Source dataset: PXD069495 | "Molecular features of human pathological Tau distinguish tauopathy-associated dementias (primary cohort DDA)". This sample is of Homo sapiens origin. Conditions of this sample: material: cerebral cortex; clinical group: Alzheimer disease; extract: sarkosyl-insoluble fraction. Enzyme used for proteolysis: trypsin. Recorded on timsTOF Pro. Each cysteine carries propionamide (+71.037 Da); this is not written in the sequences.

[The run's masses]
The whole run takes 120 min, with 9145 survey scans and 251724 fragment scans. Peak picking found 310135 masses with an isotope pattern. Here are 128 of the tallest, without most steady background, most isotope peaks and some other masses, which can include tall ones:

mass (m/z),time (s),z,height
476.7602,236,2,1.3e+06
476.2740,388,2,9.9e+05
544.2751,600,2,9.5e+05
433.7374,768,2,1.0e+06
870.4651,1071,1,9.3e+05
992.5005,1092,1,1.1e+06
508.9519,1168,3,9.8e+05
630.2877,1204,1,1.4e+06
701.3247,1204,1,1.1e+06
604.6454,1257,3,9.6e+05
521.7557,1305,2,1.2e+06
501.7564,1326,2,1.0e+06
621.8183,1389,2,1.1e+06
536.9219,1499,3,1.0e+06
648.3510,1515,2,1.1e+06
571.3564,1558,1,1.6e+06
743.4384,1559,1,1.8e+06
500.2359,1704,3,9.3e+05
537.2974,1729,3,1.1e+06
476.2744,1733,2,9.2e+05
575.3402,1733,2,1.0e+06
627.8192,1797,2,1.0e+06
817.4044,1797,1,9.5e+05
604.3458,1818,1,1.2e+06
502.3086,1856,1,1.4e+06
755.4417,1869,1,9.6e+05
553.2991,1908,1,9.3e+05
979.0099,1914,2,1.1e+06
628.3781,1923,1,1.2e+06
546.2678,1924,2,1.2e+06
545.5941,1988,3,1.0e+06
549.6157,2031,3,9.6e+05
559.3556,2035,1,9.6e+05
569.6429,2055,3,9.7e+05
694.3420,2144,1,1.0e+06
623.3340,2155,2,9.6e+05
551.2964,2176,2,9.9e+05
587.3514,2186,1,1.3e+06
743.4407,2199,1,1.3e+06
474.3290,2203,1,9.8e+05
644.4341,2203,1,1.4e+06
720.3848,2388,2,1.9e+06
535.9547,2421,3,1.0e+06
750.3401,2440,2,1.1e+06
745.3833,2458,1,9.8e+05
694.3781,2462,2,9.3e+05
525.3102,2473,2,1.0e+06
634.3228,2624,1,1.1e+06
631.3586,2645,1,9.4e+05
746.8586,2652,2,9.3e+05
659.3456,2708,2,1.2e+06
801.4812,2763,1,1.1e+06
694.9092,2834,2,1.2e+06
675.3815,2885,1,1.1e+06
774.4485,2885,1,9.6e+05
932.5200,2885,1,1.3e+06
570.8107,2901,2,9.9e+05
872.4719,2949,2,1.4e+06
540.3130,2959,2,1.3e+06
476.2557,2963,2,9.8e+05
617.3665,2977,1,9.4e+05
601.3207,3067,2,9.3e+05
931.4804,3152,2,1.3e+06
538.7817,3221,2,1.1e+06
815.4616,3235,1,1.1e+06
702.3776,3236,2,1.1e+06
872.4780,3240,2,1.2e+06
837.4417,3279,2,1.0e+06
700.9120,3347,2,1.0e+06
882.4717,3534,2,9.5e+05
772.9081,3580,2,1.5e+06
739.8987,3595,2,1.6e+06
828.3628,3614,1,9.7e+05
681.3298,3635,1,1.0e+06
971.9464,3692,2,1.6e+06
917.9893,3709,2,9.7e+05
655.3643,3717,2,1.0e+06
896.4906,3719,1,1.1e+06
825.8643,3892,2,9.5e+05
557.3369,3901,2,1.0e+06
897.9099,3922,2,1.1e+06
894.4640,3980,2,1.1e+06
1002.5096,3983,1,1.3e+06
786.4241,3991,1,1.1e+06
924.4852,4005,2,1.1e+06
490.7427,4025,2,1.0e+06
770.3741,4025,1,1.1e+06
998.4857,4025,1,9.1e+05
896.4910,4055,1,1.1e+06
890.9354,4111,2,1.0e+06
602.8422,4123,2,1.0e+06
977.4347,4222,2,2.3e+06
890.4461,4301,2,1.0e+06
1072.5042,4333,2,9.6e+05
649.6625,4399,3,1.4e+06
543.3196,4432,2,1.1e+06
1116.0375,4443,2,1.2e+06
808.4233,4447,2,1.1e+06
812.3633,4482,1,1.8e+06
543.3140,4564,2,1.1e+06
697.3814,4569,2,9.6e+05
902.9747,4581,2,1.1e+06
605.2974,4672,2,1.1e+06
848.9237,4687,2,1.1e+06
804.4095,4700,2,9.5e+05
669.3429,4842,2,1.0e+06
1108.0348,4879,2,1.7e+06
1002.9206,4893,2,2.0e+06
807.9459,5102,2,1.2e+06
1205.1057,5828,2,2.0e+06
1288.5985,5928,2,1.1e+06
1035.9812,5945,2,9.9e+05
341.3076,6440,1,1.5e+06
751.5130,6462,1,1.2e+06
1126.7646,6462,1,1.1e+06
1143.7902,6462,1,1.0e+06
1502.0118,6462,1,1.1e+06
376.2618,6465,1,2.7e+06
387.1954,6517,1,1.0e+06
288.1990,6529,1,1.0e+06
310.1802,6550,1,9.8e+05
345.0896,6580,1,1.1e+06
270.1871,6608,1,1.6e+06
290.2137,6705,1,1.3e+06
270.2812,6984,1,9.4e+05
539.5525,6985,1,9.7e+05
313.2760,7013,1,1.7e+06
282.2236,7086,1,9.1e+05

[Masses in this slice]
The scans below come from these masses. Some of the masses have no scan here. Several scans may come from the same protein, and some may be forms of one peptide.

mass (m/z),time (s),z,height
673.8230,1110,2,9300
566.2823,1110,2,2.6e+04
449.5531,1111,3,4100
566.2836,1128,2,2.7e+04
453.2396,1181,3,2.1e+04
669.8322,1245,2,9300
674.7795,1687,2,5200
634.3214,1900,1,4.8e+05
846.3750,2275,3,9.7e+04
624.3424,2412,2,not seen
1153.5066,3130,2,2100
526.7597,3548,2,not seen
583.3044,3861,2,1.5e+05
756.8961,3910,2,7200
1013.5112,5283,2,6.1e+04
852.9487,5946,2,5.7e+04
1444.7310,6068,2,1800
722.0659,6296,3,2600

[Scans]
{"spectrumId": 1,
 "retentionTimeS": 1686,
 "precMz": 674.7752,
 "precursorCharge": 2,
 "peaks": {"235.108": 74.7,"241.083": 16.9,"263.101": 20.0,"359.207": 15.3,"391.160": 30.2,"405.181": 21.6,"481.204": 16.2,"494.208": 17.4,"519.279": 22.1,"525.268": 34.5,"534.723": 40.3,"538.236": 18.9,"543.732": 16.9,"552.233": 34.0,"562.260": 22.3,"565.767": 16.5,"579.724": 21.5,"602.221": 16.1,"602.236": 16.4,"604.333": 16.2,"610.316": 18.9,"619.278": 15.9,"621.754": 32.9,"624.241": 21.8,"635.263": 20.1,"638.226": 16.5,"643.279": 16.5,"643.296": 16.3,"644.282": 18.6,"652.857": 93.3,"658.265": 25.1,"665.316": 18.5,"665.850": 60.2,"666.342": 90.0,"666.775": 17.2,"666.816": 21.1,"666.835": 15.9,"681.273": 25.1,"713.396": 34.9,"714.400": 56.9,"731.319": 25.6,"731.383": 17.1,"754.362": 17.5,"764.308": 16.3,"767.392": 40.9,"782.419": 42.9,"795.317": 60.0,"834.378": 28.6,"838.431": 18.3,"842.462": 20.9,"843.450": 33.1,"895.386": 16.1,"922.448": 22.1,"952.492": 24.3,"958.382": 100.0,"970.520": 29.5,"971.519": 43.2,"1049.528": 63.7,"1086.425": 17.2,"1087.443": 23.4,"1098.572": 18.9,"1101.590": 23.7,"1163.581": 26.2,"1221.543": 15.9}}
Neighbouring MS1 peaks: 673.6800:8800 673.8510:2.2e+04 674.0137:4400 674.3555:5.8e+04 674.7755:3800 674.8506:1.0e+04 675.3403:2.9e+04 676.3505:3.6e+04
Candidates:
- DFQYNEEEM(ox)K, 0.99
From: V-type proton ATPase subunit C 1 (ATP6V1C1, P21283)
Labelled peaks: 552.233 is y4 | 681.273 is y5 +E | 795.317 is y6 +N | 958.382 is y7 +Y | 1086.425 is y8 +Q | 263.101 is b2 +DF | 391.160 is b3 +Q | 405.181 is y3-H2O | 731.319 is y6-CH4SO | 534.723 is y8-H2O²⁺ | 235.108 is a2

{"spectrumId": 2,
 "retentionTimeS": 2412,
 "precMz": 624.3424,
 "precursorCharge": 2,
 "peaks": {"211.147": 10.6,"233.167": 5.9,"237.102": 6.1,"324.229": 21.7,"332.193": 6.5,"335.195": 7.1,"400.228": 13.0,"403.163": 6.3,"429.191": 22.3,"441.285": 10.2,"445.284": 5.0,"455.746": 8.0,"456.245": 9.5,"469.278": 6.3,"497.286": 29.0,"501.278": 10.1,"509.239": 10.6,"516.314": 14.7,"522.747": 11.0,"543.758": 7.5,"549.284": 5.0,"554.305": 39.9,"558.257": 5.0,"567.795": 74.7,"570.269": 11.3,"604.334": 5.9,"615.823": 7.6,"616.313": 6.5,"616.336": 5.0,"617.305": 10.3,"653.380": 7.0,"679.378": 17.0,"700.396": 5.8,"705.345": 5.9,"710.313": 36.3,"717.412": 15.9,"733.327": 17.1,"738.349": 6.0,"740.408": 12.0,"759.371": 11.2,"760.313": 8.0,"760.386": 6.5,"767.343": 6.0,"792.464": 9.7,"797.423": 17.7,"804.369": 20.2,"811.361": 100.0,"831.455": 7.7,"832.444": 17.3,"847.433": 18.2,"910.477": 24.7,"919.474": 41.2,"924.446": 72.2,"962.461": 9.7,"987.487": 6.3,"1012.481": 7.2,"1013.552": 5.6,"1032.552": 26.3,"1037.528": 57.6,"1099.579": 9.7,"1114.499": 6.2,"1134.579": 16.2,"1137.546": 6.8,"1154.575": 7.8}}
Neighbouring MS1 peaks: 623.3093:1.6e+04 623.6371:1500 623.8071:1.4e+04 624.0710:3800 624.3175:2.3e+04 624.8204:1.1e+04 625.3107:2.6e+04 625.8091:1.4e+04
Candidates:
- IPLITSNCTSK, 0.99
From: CLIP-associating protein 2 (CLASP2, O75122)
Labelled peaks: 335.195 is y3 +TSK | 509.239 is y4 +C | 710.313 is y6 +SN | 811.361 is y7 +T | 924.446 is y8 +I | 1037.528 is y9 +L | 1134.579 is y10 +P | 567.795 is y10²⁺ | 211.147 is b2 +IP | 324.229 is b3 +L | 615.823 is precursor-NH3²⁺

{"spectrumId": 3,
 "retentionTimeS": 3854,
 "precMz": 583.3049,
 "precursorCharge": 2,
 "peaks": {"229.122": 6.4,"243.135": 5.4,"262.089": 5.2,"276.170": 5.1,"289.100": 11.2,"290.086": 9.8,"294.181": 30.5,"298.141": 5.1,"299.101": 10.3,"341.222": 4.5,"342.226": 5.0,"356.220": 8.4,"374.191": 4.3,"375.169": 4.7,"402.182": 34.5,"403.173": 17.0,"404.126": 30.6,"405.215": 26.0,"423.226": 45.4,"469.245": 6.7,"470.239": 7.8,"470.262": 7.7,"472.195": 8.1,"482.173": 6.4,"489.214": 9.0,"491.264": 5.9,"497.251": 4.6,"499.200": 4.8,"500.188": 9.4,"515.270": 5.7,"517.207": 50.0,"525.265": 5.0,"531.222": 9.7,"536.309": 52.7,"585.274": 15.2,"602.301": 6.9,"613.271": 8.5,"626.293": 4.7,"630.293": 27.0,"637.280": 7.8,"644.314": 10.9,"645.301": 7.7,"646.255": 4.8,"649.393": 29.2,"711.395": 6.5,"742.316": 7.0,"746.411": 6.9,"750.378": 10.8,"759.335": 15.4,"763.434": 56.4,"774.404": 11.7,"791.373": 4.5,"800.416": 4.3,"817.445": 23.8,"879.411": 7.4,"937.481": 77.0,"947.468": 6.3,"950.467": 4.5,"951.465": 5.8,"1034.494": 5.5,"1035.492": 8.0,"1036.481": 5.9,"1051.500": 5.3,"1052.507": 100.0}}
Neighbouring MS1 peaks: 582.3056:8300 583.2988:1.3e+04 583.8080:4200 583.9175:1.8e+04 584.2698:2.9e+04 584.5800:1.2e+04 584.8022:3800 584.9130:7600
Candidates:
- IDCNLLEFK, 0.99
From: V-type proton ATPase subunit C 1 (ATP6V1C1, P21283)
Labelled peaks: 294.181 is y2 +FK | 423.226 is y3 +E | 536.309 is y4 +L | 649.393 is y5 +L | 763.434 is y6 +N | 937.481 is y7 +C | 469.245 is y7²⁺ | 1052.507 is y8 +D | 229.122 is b2 +ID | 517.207 is b4 +CN | 630.293 is b5 +L | 276.170 is y2-H2O | 405.215 is y3-H2O | 746.411 is y6-NH3 | 1034.494 is y8-H2O | 1035.492 is y8-NH3 | 499.200 is b4-H2O | 500.188 is b4-NH3 | 613.271 is b5-NH3 | 375.169 is a3 | 489.214 is a4 | 602.301 is a5 | 243.135 is internal LE | 356.220 is internal LLE | 402.182 is internal CNL | 404.126 is internal DCN | 470.262 is internal NLLE

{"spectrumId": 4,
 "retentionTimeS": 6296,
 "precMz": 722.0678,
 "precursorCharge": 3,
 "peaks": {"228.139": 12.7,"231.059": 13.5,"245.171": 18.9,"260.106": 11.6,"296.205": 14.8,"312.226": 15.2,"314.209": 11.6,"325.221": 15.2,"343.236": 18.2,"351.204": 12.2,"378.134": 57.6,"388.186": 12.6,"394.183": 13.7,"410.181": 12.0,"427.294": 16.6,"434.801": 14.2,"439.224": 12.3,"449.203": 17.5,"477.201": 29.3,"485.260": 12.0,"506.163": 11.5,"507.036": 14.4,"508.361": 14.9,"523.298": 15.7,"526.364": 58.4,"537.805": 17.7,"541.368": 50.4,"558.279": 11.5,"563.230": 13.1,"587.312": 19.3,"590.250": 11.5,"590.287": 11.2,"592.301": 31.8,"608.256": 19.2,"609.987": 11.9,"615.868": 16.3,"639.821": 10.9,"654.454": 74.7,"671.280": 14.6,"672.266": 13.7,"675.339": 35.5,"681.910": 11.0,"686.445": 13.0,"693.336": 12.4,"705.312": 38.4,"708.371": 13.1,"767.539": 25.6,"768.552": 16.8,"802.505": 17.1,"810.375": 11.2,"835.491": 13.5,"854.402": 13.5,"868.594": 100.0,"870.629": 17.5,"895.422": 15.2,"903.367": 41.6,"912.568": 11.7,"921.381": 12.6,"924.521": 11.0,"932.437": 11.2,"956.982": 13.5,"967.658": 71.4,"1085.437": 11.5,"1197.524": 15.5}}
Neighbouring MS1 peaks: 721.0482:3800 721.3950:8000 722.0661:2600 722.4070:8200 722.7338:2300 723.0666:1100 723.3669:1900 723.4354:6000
Candidates:
- DDFVLDSEYLVTLLVVVPK, 0.99
From: V-type proton ATPase subunit C 1 (ATP6V1C1, P21283)
Labelled peaks: 343.236 is y3 +VPK | 541.368 is y5 +VV | 654.454 is y6 +L | 767.539 is y7 +L | 868.594 is y8 +T | 434.801 is y8²⁺ | 967.658 is y9 +V | 231.059 is b2 +DD | 378.134 is b3 +F | 477.201 is b4 +V | 590.287 is b5 +L | 705.312 is b6 +D | 921.381 is b8 +SE | 1197.524 is b10 +YL | 835.491 is y15-H2O²⁺ | 903.367 is b8-H2O | 449.203 is a4 | 314.209 is internal LVT | 427.294 is internal LVTL

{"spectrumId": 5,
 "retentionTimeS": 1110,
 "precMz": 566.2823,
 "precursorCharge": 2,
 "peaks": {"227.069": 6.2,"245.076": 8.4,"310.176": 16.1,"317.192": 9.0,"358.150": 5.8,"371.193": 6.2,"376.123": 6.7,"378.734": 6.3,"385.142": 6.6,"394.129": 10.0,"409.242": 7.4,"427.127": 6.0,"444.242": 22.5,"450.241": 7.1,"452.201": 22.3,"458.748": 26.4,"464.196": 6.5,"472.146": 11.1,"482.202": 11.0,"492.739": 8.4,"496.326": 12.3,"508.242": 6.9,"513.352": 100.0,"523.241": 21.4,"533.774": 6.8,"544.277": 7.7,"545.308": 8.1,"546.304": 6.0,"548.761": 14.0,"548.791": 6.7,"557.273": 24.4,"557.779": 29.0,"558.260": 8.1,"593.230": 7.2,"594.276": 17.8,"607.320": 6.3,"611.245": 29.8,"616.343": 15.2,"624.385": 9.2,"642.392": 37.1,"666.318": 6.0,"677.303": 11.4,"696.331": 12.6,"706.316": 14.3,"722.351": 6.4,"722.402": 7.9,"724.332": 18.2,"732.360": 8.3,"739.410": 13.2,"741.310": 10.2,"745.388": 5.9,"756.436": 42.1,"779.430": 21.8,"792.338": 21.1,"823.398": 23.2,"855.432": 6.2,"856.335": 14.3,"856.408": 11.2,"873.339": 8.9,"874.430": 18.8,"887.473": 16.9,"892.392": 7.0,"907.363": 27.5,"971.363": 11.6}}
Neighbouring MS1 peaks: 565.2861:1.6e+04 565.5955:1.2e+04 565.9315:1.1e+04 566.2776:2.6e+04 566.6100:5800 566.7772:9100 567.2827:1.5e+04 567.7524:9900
Candidates:
- EDMNEPLKR, 0.98
From: CLIP-associating protein 2 (CLASP2, O75122)
Labelled peaks: 513.352 is y4 | 642.392 is y5 +E | 756.436 is y6 +N | 887.473 is y7 +M | 444.242 is y7²⁺ | 245.076 is b2 +ED | 376.123 is b3 +M | 496.326 is y4-NH3 | 624.385 is y5-H2O | 739.410 is y6-NH3 | 227.069 is b2-H2O | 472.146 is b4-H2O | 557.273 is precursor-H2O²⁺ | 557.779 is precursor-H2O²⁺+i

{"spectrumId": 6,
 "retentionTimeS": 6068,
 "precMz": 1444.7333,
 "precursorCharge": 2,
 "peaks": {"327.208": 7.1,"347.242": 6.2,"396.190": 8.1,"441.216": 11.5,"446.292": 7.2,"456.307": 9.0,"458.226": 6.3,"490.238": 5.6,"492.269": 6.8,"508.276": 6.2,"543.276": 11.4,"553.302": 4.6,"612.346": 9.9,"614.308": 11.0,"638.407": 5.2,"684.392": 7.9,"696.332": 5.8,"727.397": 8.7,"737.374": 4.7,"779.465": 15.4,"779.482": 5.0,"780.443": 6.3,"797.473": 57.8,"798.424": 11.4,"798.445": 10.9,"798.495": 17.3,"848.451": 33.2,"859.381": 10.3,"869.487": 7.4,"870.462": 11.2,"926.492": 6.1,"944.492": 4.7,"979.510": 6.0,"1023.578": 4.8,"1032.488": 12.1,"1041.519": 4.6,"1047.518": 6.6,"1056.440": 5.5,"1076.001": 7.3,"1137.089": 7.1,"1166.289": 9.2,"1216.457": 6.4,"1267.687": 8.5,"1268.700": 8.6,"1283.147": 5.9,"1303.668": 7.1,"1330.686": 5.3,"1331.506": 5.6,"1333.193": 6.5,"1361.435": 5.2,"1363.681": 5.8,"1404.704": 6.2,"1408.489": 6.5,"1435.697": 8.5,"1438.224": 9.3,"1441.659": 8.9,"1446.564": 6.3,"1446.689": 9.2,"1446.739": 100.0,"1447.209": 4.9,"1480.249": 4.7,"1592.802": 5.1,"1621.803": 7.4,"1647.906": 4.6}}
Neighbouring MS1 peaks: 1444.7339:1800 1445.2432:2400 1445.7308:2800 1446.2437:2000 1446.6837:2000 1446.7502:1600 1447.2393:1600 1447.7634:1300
Candidates:
- ETLNLLLPEIMPGLIQGYDNSESSVR, 0.90
From: CLIP-associating protein 2 (CLASP2, O75122)
Labelled peaks: 1056.440 is y9 | 1621.803 is y15 | 458.226 is b4 | 684.392 is b6 +LL | 797.473 is b7 +L | 1023.578 is b9 +PE | 1267.687 is b11 +IM | 1647.906 is b15 | 553.302 is b5-H2O | 779.465 is b7-H2O | 780.443 is b7-NH3 | 1268.700 is b11+i

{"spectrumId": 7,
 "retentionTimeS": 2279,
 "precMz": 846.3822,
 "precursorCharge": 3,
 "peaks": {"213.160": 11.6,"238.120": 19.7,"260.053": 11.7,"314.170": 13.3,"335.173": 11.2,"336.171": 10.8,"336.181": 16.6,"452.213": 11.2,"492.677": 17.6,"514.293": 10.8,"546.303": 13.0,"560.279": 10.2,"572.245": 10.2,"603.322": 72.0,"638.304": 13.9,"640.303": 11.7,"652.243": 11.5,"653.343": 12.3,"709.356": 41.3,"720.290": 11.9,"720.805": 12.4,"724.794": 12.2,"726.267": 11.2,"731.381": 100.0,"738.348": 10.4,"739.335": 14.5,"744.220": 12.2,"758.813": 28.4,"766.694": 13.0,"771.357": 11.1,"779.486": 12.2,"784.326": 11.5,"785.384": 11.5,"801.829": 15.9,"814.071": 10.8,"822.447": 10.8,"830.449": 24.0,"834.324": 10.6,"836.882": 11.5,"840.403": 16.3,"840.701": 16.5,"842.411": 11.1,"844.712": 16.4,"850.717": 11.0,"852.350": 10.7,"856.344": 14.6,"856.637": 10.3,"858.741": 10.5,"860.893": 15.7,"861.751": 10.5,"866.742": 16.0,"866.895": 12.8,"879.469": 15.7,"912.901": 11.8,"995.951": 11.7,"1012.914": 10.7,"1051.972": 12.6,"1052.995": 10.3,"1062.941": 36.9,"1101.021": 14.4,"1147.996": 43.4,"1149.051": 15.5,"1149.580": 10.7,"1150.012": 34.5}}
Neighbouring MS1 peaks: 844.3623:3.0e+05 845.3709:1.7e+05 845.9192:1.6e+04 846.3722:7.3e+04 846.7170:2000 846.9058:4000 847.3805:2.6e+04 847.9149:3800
Candidates:
- LEAVTSNHDGGCDCYVQGSVANR, 0.90
From: Synaptotagmin-13 (SYT13, Q7L8C5)
Labelled peaks: 546.303 is y5 | 603.322 is y6 +G | 731.381 is y7 +Q | 830.449 is y8 +V | 1062.941 is y19²⁺ | 1147.996 is y21²⁺ +AV | 314.170 is b3 +LEA | 514.293 is b5 +VT | 840.701 is precursor-NH3³⁺

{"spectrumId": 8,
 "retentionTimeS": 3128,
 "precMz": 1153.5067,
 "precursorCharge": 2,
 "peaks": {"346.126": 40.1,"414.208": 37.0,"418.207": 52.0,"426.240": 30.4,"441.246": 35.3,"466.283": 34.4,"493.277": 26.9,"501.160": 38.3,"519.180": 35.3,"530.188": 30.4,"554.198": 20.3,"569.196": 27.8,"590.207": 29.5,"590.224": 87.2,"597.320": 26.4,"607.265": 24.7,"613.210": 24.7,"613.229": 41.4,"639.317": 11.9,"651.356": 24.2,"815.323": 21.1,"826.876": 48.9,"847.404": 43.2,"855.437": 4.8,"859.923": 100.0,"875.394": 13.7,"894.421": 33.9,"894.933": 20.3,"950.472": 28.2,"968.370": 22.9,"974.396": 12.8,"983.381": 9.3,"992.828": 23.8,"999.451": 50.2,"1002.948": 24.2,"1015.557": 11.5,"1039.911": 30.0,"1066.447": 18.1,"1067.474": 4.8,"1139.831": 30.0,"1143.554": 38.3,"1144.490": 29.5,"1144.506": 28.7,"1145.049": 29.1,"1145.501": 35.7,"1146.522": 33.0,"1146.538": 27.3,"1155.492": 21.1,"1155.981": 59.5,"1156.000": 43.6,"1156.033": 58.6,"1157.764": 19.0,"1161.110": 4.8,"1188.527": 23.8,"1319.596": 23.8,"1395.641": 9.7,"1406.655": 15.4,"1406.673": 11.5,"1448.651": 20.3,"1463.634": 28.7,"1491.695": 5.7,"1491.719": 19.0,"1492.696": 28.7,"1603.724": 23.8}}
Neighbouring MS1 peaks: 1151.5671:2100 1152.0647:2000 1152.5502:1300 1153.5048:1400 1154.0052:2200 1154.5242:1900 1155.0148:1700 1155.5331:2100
Candidates:
- (ac)-METDAPQPGLASPDSPHDPCK, 0.90
From: RNA-binding protein Musashi homolog 1 (MSI1, O43347)
Labelled peaks: 418.207 is y3 +PCK | 1066.447 is y9 | 1491.695 is y14 | 894.421 is y17²⁺ +APQ | 519.180 is b4 | 590.207 is b5 +A | 815.323 is b7 +PQ | 501.160 is b4-H2O | 1319.596 is b13-H2O | 1144.506 is precursor-H2O²⁺

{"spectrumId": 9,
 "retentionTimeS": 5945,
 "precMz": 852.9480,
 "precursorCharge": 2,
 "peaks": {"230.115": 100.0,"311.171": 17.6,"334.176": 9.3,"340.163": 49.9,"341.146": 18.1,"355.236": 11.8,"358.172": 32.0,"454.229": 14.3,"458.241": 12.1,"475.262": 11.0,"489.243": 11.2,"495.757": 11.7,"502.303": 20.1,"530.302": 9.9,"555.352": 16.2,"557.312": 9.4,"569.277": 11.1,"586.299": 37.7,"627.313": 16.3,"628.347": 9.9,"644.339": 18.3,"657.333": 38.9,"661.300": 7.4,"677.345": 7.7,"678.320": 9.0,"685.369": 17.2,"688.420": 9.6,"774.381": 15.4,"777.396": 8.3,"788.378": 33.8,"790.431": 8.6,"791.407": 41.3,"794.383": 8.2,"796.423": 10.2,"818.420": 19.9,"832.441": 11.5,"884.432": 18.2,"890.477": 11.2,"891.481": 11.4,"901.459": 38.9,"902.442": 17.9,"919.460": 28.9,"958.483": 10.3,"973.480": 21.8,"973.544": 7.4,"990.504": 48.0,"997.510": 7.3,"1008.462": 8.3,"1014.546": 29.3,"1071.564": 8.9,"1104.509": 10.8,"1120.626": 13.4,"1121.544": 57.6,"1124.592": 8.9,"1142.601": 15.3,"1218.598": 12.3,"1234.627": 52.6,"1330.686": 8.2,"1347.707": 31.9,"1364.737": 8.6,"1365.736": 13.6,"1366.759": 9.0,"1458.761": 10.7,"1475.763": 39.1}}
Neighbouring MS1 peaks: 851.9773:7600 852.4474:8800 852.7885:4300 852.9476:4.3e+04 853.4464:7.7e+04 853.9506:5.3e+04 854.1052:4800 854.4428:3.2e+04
Candidates:
- YGLPVNFQAMLLQPN, 0.99
From: V-type proton ATPase subunit C 1 (ATP6V1C1, P21283)
Labelled peaks: 230.115 is y2 +PN | 358.172 is y3 +Q | 334.176 is b3 +YGL | 530.302 is b5 +PV | 644.339 is b6 +N | 791.407 is b7 +F | 919.460 is b8 +Q | 990.504 is b9 +A | 1121.544 is b10 +M | 1234.627 is b11 +L | 1347.707 is b12 +L | 1475.763 is b13 +Q | 340.163 is y3-H2O | 341.146 is y3-NH3 | 454.229 is y4-NH3 | 627.313 is b6-NH3 | 774.381 is b7-NH3 | 901.459 is b8-H2O | 902.442 is b8-NH3 | 973.480 is b9-NH3 | 1104.509 is b10-NH3 | 1330.686 is b12-NH3 | 502.303 is a5 | 311.171 is internal PVN | 355.236 is internal LLQ | 458.241 is internal PVNF | 489.243 is internal VNFQ | 586.299 is internal PVNFQ | 657.333 is internal PVNFQA

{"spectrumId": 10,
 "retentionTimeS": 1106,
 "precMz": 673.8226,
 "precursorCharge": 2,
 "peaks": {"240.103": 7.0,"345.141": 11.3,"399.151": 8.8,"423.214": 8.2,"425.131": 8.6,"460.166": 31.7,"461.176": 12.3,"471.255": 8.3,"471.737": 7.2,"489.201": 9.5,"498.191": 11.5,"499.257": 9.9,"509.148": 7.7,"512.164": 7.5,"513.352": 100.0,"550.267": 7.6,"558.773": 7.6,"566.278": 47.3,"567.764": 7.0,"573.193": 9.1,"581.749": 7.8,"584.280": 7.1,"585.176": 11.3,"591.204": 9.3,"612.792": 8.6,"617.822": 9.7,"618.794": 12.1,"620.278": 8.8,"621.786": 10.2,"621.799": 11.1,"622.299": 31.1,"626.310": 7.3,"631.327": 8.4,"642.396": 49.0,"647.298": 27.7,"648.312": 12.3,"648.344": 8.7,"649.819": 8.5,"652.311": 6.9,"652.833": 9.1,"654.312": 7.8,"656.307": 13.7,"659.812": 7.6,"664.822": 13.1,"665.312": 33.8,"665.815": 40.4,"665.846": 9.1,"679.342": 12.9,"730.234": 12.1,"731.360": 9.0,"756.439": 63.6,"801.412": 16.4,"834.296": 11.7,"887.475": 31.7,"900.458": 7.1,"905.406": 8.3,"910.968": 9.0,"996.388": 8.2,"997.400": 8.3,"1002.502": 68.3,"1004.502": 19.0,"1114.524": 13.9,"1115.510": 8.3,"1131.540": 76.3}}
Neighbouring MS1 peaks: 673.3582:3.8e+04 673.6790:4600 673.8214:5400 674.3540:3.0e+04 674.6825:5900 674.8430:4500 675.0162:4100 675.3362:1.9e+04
Relative to scan 5, the neutral mass is about 215.08 Da heavier. Shared peaks include scan 5's y4, y5, y6 and y7. Shifted by that mass: scan 5's b2 to 460.166 (b4 here), b3 to 591.204 (b5 here).
Candidates:
- SQEDMNEPLKR, 0.99
From: CLIP-associating protein 2 (CLASP2, O75122)
Labelled peaks: 513.352 is y4 | 642.396 is y5 +E | 756.439 is y6 +N | 887.475 is y7 +M | 1002.502 is y8 +D | 1131.540 is y9 +E | 566.278 is y9²⁺ | 345.141 is b3 +SQE | 460.166 is b4 +D | 591.204 is b5 +M | 834.296 is b7 +NE | 1114.524 is y9-NH3 | 621.799 is y10-NH3²⁺ | 573.193 is b5-H2O | 664.822 is precursor-H2O²⁺ | 665.312 is precursor-NH3²⁺ | 665.815 is precursor-NH3²⁺+i

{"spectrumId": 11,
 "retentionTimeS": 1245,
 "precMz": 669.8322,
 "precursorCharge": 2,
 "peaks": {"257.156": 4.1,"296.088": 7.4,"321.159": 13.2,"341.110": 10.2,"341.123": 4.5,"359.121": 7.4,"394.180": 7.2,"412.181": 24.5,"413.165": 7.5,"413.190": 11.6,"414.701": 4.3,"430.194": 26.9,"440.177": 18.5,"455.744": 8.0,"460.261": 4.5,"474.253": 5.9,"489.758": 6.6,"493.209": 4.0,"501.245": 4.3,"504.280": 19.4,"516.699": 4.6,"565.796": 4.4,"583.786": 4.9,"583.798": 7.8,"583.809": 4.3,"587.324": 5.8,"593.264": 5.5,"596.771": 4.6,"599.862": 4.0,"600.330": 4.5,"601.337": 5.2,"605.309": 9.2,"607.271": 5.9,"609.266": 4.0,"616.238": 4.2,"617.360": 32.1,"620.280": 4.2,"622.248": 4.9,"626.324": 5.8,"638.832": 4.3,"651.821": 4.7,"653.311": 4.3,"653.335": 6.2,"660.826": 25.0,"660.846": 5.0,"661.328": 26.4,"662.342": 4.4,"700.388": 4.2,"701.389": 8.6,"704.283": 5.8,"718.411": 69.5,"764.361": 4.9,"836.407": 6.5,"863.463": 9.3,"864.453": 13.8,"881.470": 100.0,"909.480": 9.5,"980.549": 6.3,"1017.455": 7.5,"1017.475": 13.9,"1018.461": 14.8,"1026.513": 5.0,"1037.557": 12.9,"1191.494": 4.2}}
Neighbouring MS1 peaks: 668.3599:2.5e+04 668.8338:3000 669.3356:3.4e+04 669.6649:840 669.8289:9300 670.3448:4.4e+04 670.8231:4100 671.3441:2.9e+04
Candidates:
- EGDGVYTLNDKK, 0.99
From: Haptoglobin (HP, P00738) (or a close relative)
Labelled peaks: 504.280 is y4 | 617.360 is y5 +L | 718.411 is y6 +T | 881.470 is y7 +Y | 980.549 is y8 +V | 1037.557 is y9 +G | 605.309 is y11²⁺ +GD | 359.121 is b4 | 596.771 is b11²⁺ | 600.330 is y5-NH3 | 700.388 is y6-H2O | 701.389 is y6-NH3 | 863.463 is y7-H2O | 864.453 is y7-NH3 | 341.110 is b4-H2O | 440.177 is b5-H2O | 704.283 is b7-H2O | 660.826 is precursor-H2O²⁺ | 661.328 is precursor-NH3²⁺

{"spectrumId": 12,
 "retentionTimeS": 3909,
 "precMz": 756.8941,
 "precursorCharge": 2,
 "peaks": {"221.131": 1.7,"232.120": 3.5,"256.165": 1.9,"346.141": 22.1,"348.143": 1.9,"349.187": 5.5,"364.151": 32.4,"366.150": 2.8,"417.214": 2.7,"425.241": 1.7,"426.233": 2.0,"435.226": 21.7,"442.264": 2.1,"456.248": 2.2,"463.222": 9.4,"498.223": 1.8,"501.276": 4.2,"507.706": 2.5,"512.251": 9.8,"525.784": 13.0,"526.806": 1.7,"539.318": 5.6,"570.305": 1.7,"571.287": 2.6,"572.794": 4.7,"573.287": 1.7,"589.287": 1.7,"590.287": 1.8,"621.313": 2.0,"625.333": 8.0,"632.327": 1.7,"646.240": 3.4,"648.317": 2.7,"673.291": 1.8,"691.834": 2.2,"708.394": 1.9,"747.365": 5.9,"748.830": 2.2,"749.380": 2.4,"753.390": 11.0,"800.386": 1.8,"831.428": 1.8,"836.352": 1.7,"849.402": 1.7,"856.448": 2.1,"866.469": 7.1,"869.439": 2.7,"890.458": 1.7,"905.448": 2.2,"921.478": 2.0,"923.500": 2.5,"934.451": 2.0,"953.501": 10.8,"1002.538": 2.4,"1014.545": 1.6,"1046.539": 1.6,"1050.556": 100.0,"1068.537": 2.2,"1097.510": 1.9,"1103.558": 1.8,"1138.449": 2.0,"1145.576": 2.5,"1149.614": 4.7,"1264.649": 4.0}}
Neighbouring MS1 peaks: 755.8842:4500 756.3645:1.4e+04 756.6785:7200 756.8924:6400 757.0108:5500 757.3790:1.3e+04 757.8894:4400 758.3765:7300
Candidates:
- FTDVPSIQIYSSR, 0.99
From: CLIP-associating protein 2 (CLASP2, O75122)
Labelled peaks: 349.187 is y3 +SSR | 512.251 is y4 +Y | 625.333 is y5 +I | 753.390 is y6 +Q | 866.469 is y7 +I | 953.501 is y8 +S | 1050.556 is y9 +P | 525.784 is y9²⁺ | 1149.614 is y10 +V | 1264.649 is y11 +D | 364.151 is b3 +FTD | 463.222 is b4 +V | 346.141 is b3-H2O | 221.131 is a2 | 435.226 is a4 | 426.233 is internal PSIQ | 442.264 is internal SIQI | 539.318 is internal PSIQI

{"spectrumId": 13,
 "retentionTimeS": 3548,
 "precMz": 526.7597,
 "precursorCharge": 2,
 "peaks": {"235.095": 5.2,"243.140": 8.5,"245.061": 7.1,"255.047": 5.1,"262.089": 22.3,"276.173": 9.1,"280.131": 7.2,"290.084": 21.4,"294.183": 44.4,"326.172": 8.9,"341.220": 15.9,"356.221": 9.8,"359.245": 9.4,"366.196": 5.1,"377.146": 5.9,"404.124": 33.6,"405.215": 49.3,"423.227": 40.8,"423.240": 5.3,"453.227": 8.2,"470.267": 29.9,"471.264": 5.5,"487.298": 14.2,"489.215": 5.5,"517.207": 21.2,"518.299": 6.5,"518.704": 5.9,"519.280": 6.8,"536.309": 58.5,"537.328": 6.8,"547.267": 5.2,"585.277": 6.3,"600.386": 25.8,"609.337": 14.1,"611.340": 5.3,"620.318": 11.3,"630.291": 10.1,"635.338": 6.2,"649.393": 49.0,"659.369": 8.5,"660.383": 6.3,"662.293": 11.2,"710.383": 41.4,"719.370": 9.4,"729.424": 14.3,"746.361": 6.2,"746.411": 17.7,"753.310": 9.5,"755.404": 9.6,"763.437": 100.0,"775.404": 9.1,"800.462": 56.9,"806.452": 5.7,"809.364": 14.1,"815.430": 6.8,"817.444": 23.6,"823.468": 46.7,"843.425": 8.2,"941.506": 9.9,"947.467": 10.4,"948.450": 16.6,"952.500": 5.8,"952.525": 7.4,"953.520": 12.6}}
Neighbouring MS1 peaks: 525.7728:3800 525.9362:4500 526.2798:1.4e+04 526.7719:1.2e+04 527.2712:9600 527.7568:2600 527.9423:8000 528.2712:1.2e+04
Relative to scan 3, the neutral mass is about 113.09 Da lighter. Recurring here: scan 3's y2, y3, y4, y5 and y6. Moved by the same mass: scan 3's b4 to 404.124 (b3 here), b5 to 517.207 (b4 here).
Candidates:
- DCNLLEFK, 0.99
From: V-type proton ATPase subunit C 1 (ATP6V1C1, P21283)
Labelled peaks: 294.183 is y2 +FK | 423.227 is y3 +E | 536.309 is y4 +L | 649.393 is y5 +L | 763.437 is y6 +N | 290.084 is b2 +DC | 404.124 is b3 +N | 517.207 is b4 +L | 630.291 is b5 +L | 276.173 is y2-H2O | 405.215 is y3-H2O | 518.299 is y4-H2O | 519.280 is y4-NH3 | 746.411 is y6-NH3 | 262.089 is a2 | 489.215 is a4 | 341.220 is internal NLL | 356.221 is internal LLE

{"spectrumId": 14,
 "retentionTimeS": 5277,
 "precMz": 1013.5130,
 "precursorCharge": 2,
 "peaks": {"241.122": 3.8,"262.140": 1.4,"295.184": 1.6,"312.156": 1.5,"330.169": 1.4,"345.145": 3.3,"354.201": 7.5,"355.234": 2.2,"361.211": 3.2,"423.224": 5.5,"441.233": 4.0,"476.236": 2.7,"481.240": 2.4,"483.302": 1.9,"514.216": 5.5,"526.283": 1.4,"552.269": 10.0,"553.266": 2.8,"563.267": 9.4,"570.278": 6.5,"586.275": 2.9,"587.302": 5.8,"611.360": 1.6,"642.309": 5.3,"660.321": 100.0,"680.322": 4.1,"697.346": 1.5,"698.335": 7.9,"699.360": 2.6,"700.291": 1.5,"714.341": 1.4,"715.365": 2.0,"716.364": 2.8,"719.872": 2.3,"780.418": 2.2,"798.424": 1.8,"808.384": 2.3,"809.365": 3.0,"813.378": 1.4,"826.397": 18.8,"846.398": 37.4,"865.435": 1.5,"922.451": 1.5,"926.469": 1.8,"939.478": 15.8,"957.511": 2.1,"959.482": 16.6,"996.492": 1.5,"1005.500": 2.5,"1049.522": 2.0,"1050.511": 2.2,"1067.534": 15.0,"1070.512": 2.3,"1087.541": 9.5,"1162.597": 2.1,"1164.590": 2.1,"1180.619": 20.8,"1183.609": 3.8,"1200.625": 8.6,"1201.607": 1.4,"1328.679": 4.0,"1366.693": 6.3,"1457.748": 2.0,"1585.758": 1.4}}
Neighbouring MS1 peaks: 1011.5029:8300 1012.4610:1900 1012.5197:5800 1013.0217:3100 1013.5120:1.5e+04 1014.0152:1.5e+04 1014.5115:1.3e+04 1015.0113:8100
Candidates: unknown

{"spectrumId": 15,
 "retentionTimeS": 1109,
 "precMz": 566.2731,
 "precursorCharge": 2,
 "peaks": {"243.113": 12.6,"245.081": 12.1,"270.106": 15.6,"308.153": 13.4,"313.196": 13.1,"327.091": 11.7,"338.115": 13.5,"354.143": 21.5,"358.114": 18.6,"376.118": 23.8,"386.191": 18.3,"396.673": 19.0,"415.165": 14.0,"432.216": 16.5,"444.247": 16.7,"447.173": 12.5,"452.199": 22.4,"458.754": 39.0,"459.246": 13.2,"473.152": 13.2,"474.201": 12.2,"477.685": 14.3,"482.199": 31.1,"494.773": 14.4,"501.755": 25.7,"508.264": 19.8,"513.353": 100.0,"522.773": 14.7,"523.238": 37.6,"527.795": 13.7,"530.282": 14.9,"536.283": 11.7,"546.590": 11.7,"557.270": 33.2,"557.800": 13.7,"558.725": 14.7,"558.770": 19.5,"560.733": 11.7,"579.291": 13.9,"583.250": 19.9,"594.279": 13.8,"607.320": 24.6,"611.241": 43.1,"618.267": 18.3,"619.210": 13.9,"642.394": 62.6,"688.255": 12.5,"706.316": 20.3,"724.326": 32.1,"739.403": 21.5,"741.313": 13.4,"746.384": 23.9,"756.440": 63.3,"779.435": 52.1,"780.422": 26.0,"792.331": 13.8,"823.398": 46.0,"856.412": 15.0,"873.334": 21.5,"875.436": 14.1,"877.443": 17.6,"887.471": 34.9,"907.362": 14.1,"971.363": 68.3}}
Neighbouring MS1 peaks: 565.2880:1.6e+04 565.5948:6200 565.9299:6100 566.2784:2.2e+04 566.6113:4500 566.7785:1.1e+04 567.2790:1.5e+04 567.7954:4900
Same precursor as scan 5 and at about the same time. The peaks in common include scan 5's b2, b3, y4, y5, y6, y7 and y7²⁺.
Candidates:
- EDMNEPLKR, 0.95
From: CLIP-associating protein 2 (CLASP2, O75122)
Labelled peaks: 513.353 is y4 | 642.394 is y5 +E | 756.440 is y6 +N | 887.471 is y7 +M | 444.247 is y7²⁺ | 501.755 is y8²⁺ +D | 245.081 is b2 +ED | 376.118 is b3 +M | 619.210 is b5 +NE | 739.403 is y6-NH3 | 358.114 is b3-H2O | 557.270 is precursor-H2O²⁺

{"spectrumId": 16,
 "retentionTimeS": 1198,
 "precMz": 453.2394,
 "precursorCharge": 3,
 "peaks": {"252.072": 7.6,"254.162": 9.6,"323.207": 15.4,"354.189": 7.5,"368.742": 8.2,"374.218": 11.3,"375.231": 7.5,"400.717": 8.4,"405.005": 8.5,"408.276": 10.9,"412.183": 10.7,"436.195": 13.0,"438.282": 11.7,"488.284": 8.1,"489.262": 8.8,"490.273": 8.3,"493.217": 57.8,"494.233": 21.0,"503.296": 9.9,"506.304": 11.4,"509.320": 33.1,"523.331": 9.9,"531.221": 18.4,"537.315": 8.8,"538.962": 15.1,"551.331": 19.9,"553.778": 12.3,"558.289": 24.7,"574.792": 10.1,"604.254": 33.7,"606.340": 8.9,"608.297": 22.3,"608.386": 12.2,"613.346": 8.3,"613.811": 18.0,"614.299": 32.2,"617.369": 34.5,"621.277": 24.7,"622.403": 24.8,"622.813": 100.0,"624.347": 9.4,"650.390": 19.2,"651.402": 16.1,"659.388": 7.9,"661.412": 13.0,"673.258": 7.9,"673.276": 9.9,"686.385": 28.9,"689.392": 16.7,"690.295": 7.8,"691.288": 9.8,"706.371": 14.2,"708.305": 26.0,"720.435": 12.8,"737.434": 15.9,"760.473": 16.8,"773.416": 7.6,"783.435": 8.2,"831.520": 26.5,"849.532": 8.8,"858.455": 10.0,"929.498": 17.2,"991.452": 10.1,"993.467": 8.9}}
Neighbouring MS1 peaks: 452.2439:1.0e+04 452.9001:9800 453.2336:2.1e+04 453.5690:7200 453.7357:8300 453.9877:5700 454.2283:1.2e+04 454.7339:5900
Candidates:
- IPRPSVSQGCSR, 0.99
From: CLIP-associating protein 2 (CLASP2, O75122)
Labelled peaks: 436.195 is y3 +CSR | 493.217 is y4 +G | 621.277 is y5 +Q | 708.305 is y6 +S | 991.452 is y9 +PSV | 622.813 is y11²⁺ +PR | 551.331 is b5 | 650.390 is b6 +V | 737.434 is b7 +S | 604.254 is y5-NH3 | 690.295 is y6-H2O | 691.288 is y6-NH3 | 613.811 is y11-H2O²⁺ | 614.299 is y11-NH3²⁺ | 523.331 is a5 | 622.403 is a6 | 537.315 is internal PRPSV | 624.347 is internal PRPSVS

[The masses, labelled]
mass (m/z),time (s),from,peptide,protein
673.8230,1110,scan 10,SQEDMNEPLKR,CLASP2
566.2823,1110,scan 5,EDMNEPLKR,CLASP2
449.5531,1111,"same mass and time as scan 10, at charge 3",SQEDMNEPLKR,CLASP2
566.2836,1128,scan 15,EDMNEPLKR,CLASP2
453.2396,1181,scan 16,IPRPSVSQGCSR,CLASP2
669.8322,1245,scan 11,EGDGVYTLNDKK,HP (or a close relative)
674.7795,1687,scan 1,DFQYNEEEM(ox)K,ATP6V1C1
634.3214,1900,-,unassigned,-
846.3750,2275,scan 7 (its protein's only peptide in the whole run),LEAVTSNHDGGCDCYVQGSVANR,SYT13 (rests on one peptide)
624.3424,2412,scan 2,IPLITSNCTSK,CLASP2
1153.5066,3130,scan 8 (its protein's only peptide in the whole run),(ac)-METDAPQPGLASPDSPHDPCK,MSI1 (rests on one peptide)
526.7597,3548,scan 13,DCNLLEFK,ATP6V1C1
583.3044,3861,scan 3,IDCNLLEFK,ATP6V1C1
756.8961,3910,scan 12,FTDVPSIQIYSSR,CLASP2
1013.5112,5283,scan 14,unassigned,-
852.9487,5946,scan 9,YGLPVNFQAMLLQPN,ATP6V1C1
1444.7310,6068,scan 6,ETLNLLLPEIMPGLIQGYDNSESSVR,CLASP2
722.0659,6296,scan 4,DDFVLDSEYLVTLLVVVPK,ATP6V1C1

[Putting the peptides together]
- Scans 1, 3, 4, 9 and 13: 5 peptides of V-type proton ATPase subunit C 1 (ATP6V1C1, P21283). These scans cover residues 173-191, 250-259, 310-324 and 374-382 of its 382 residues.
- Scans 2, 5, 6, 10, 12, 15 and 16: 6 peptides of CLIP-associating protein 2 (CLASP2, O75122). These scans cover residues 74-86, 214-224, 519-530, 955-965 and 1212-1237 of its 1294 residues.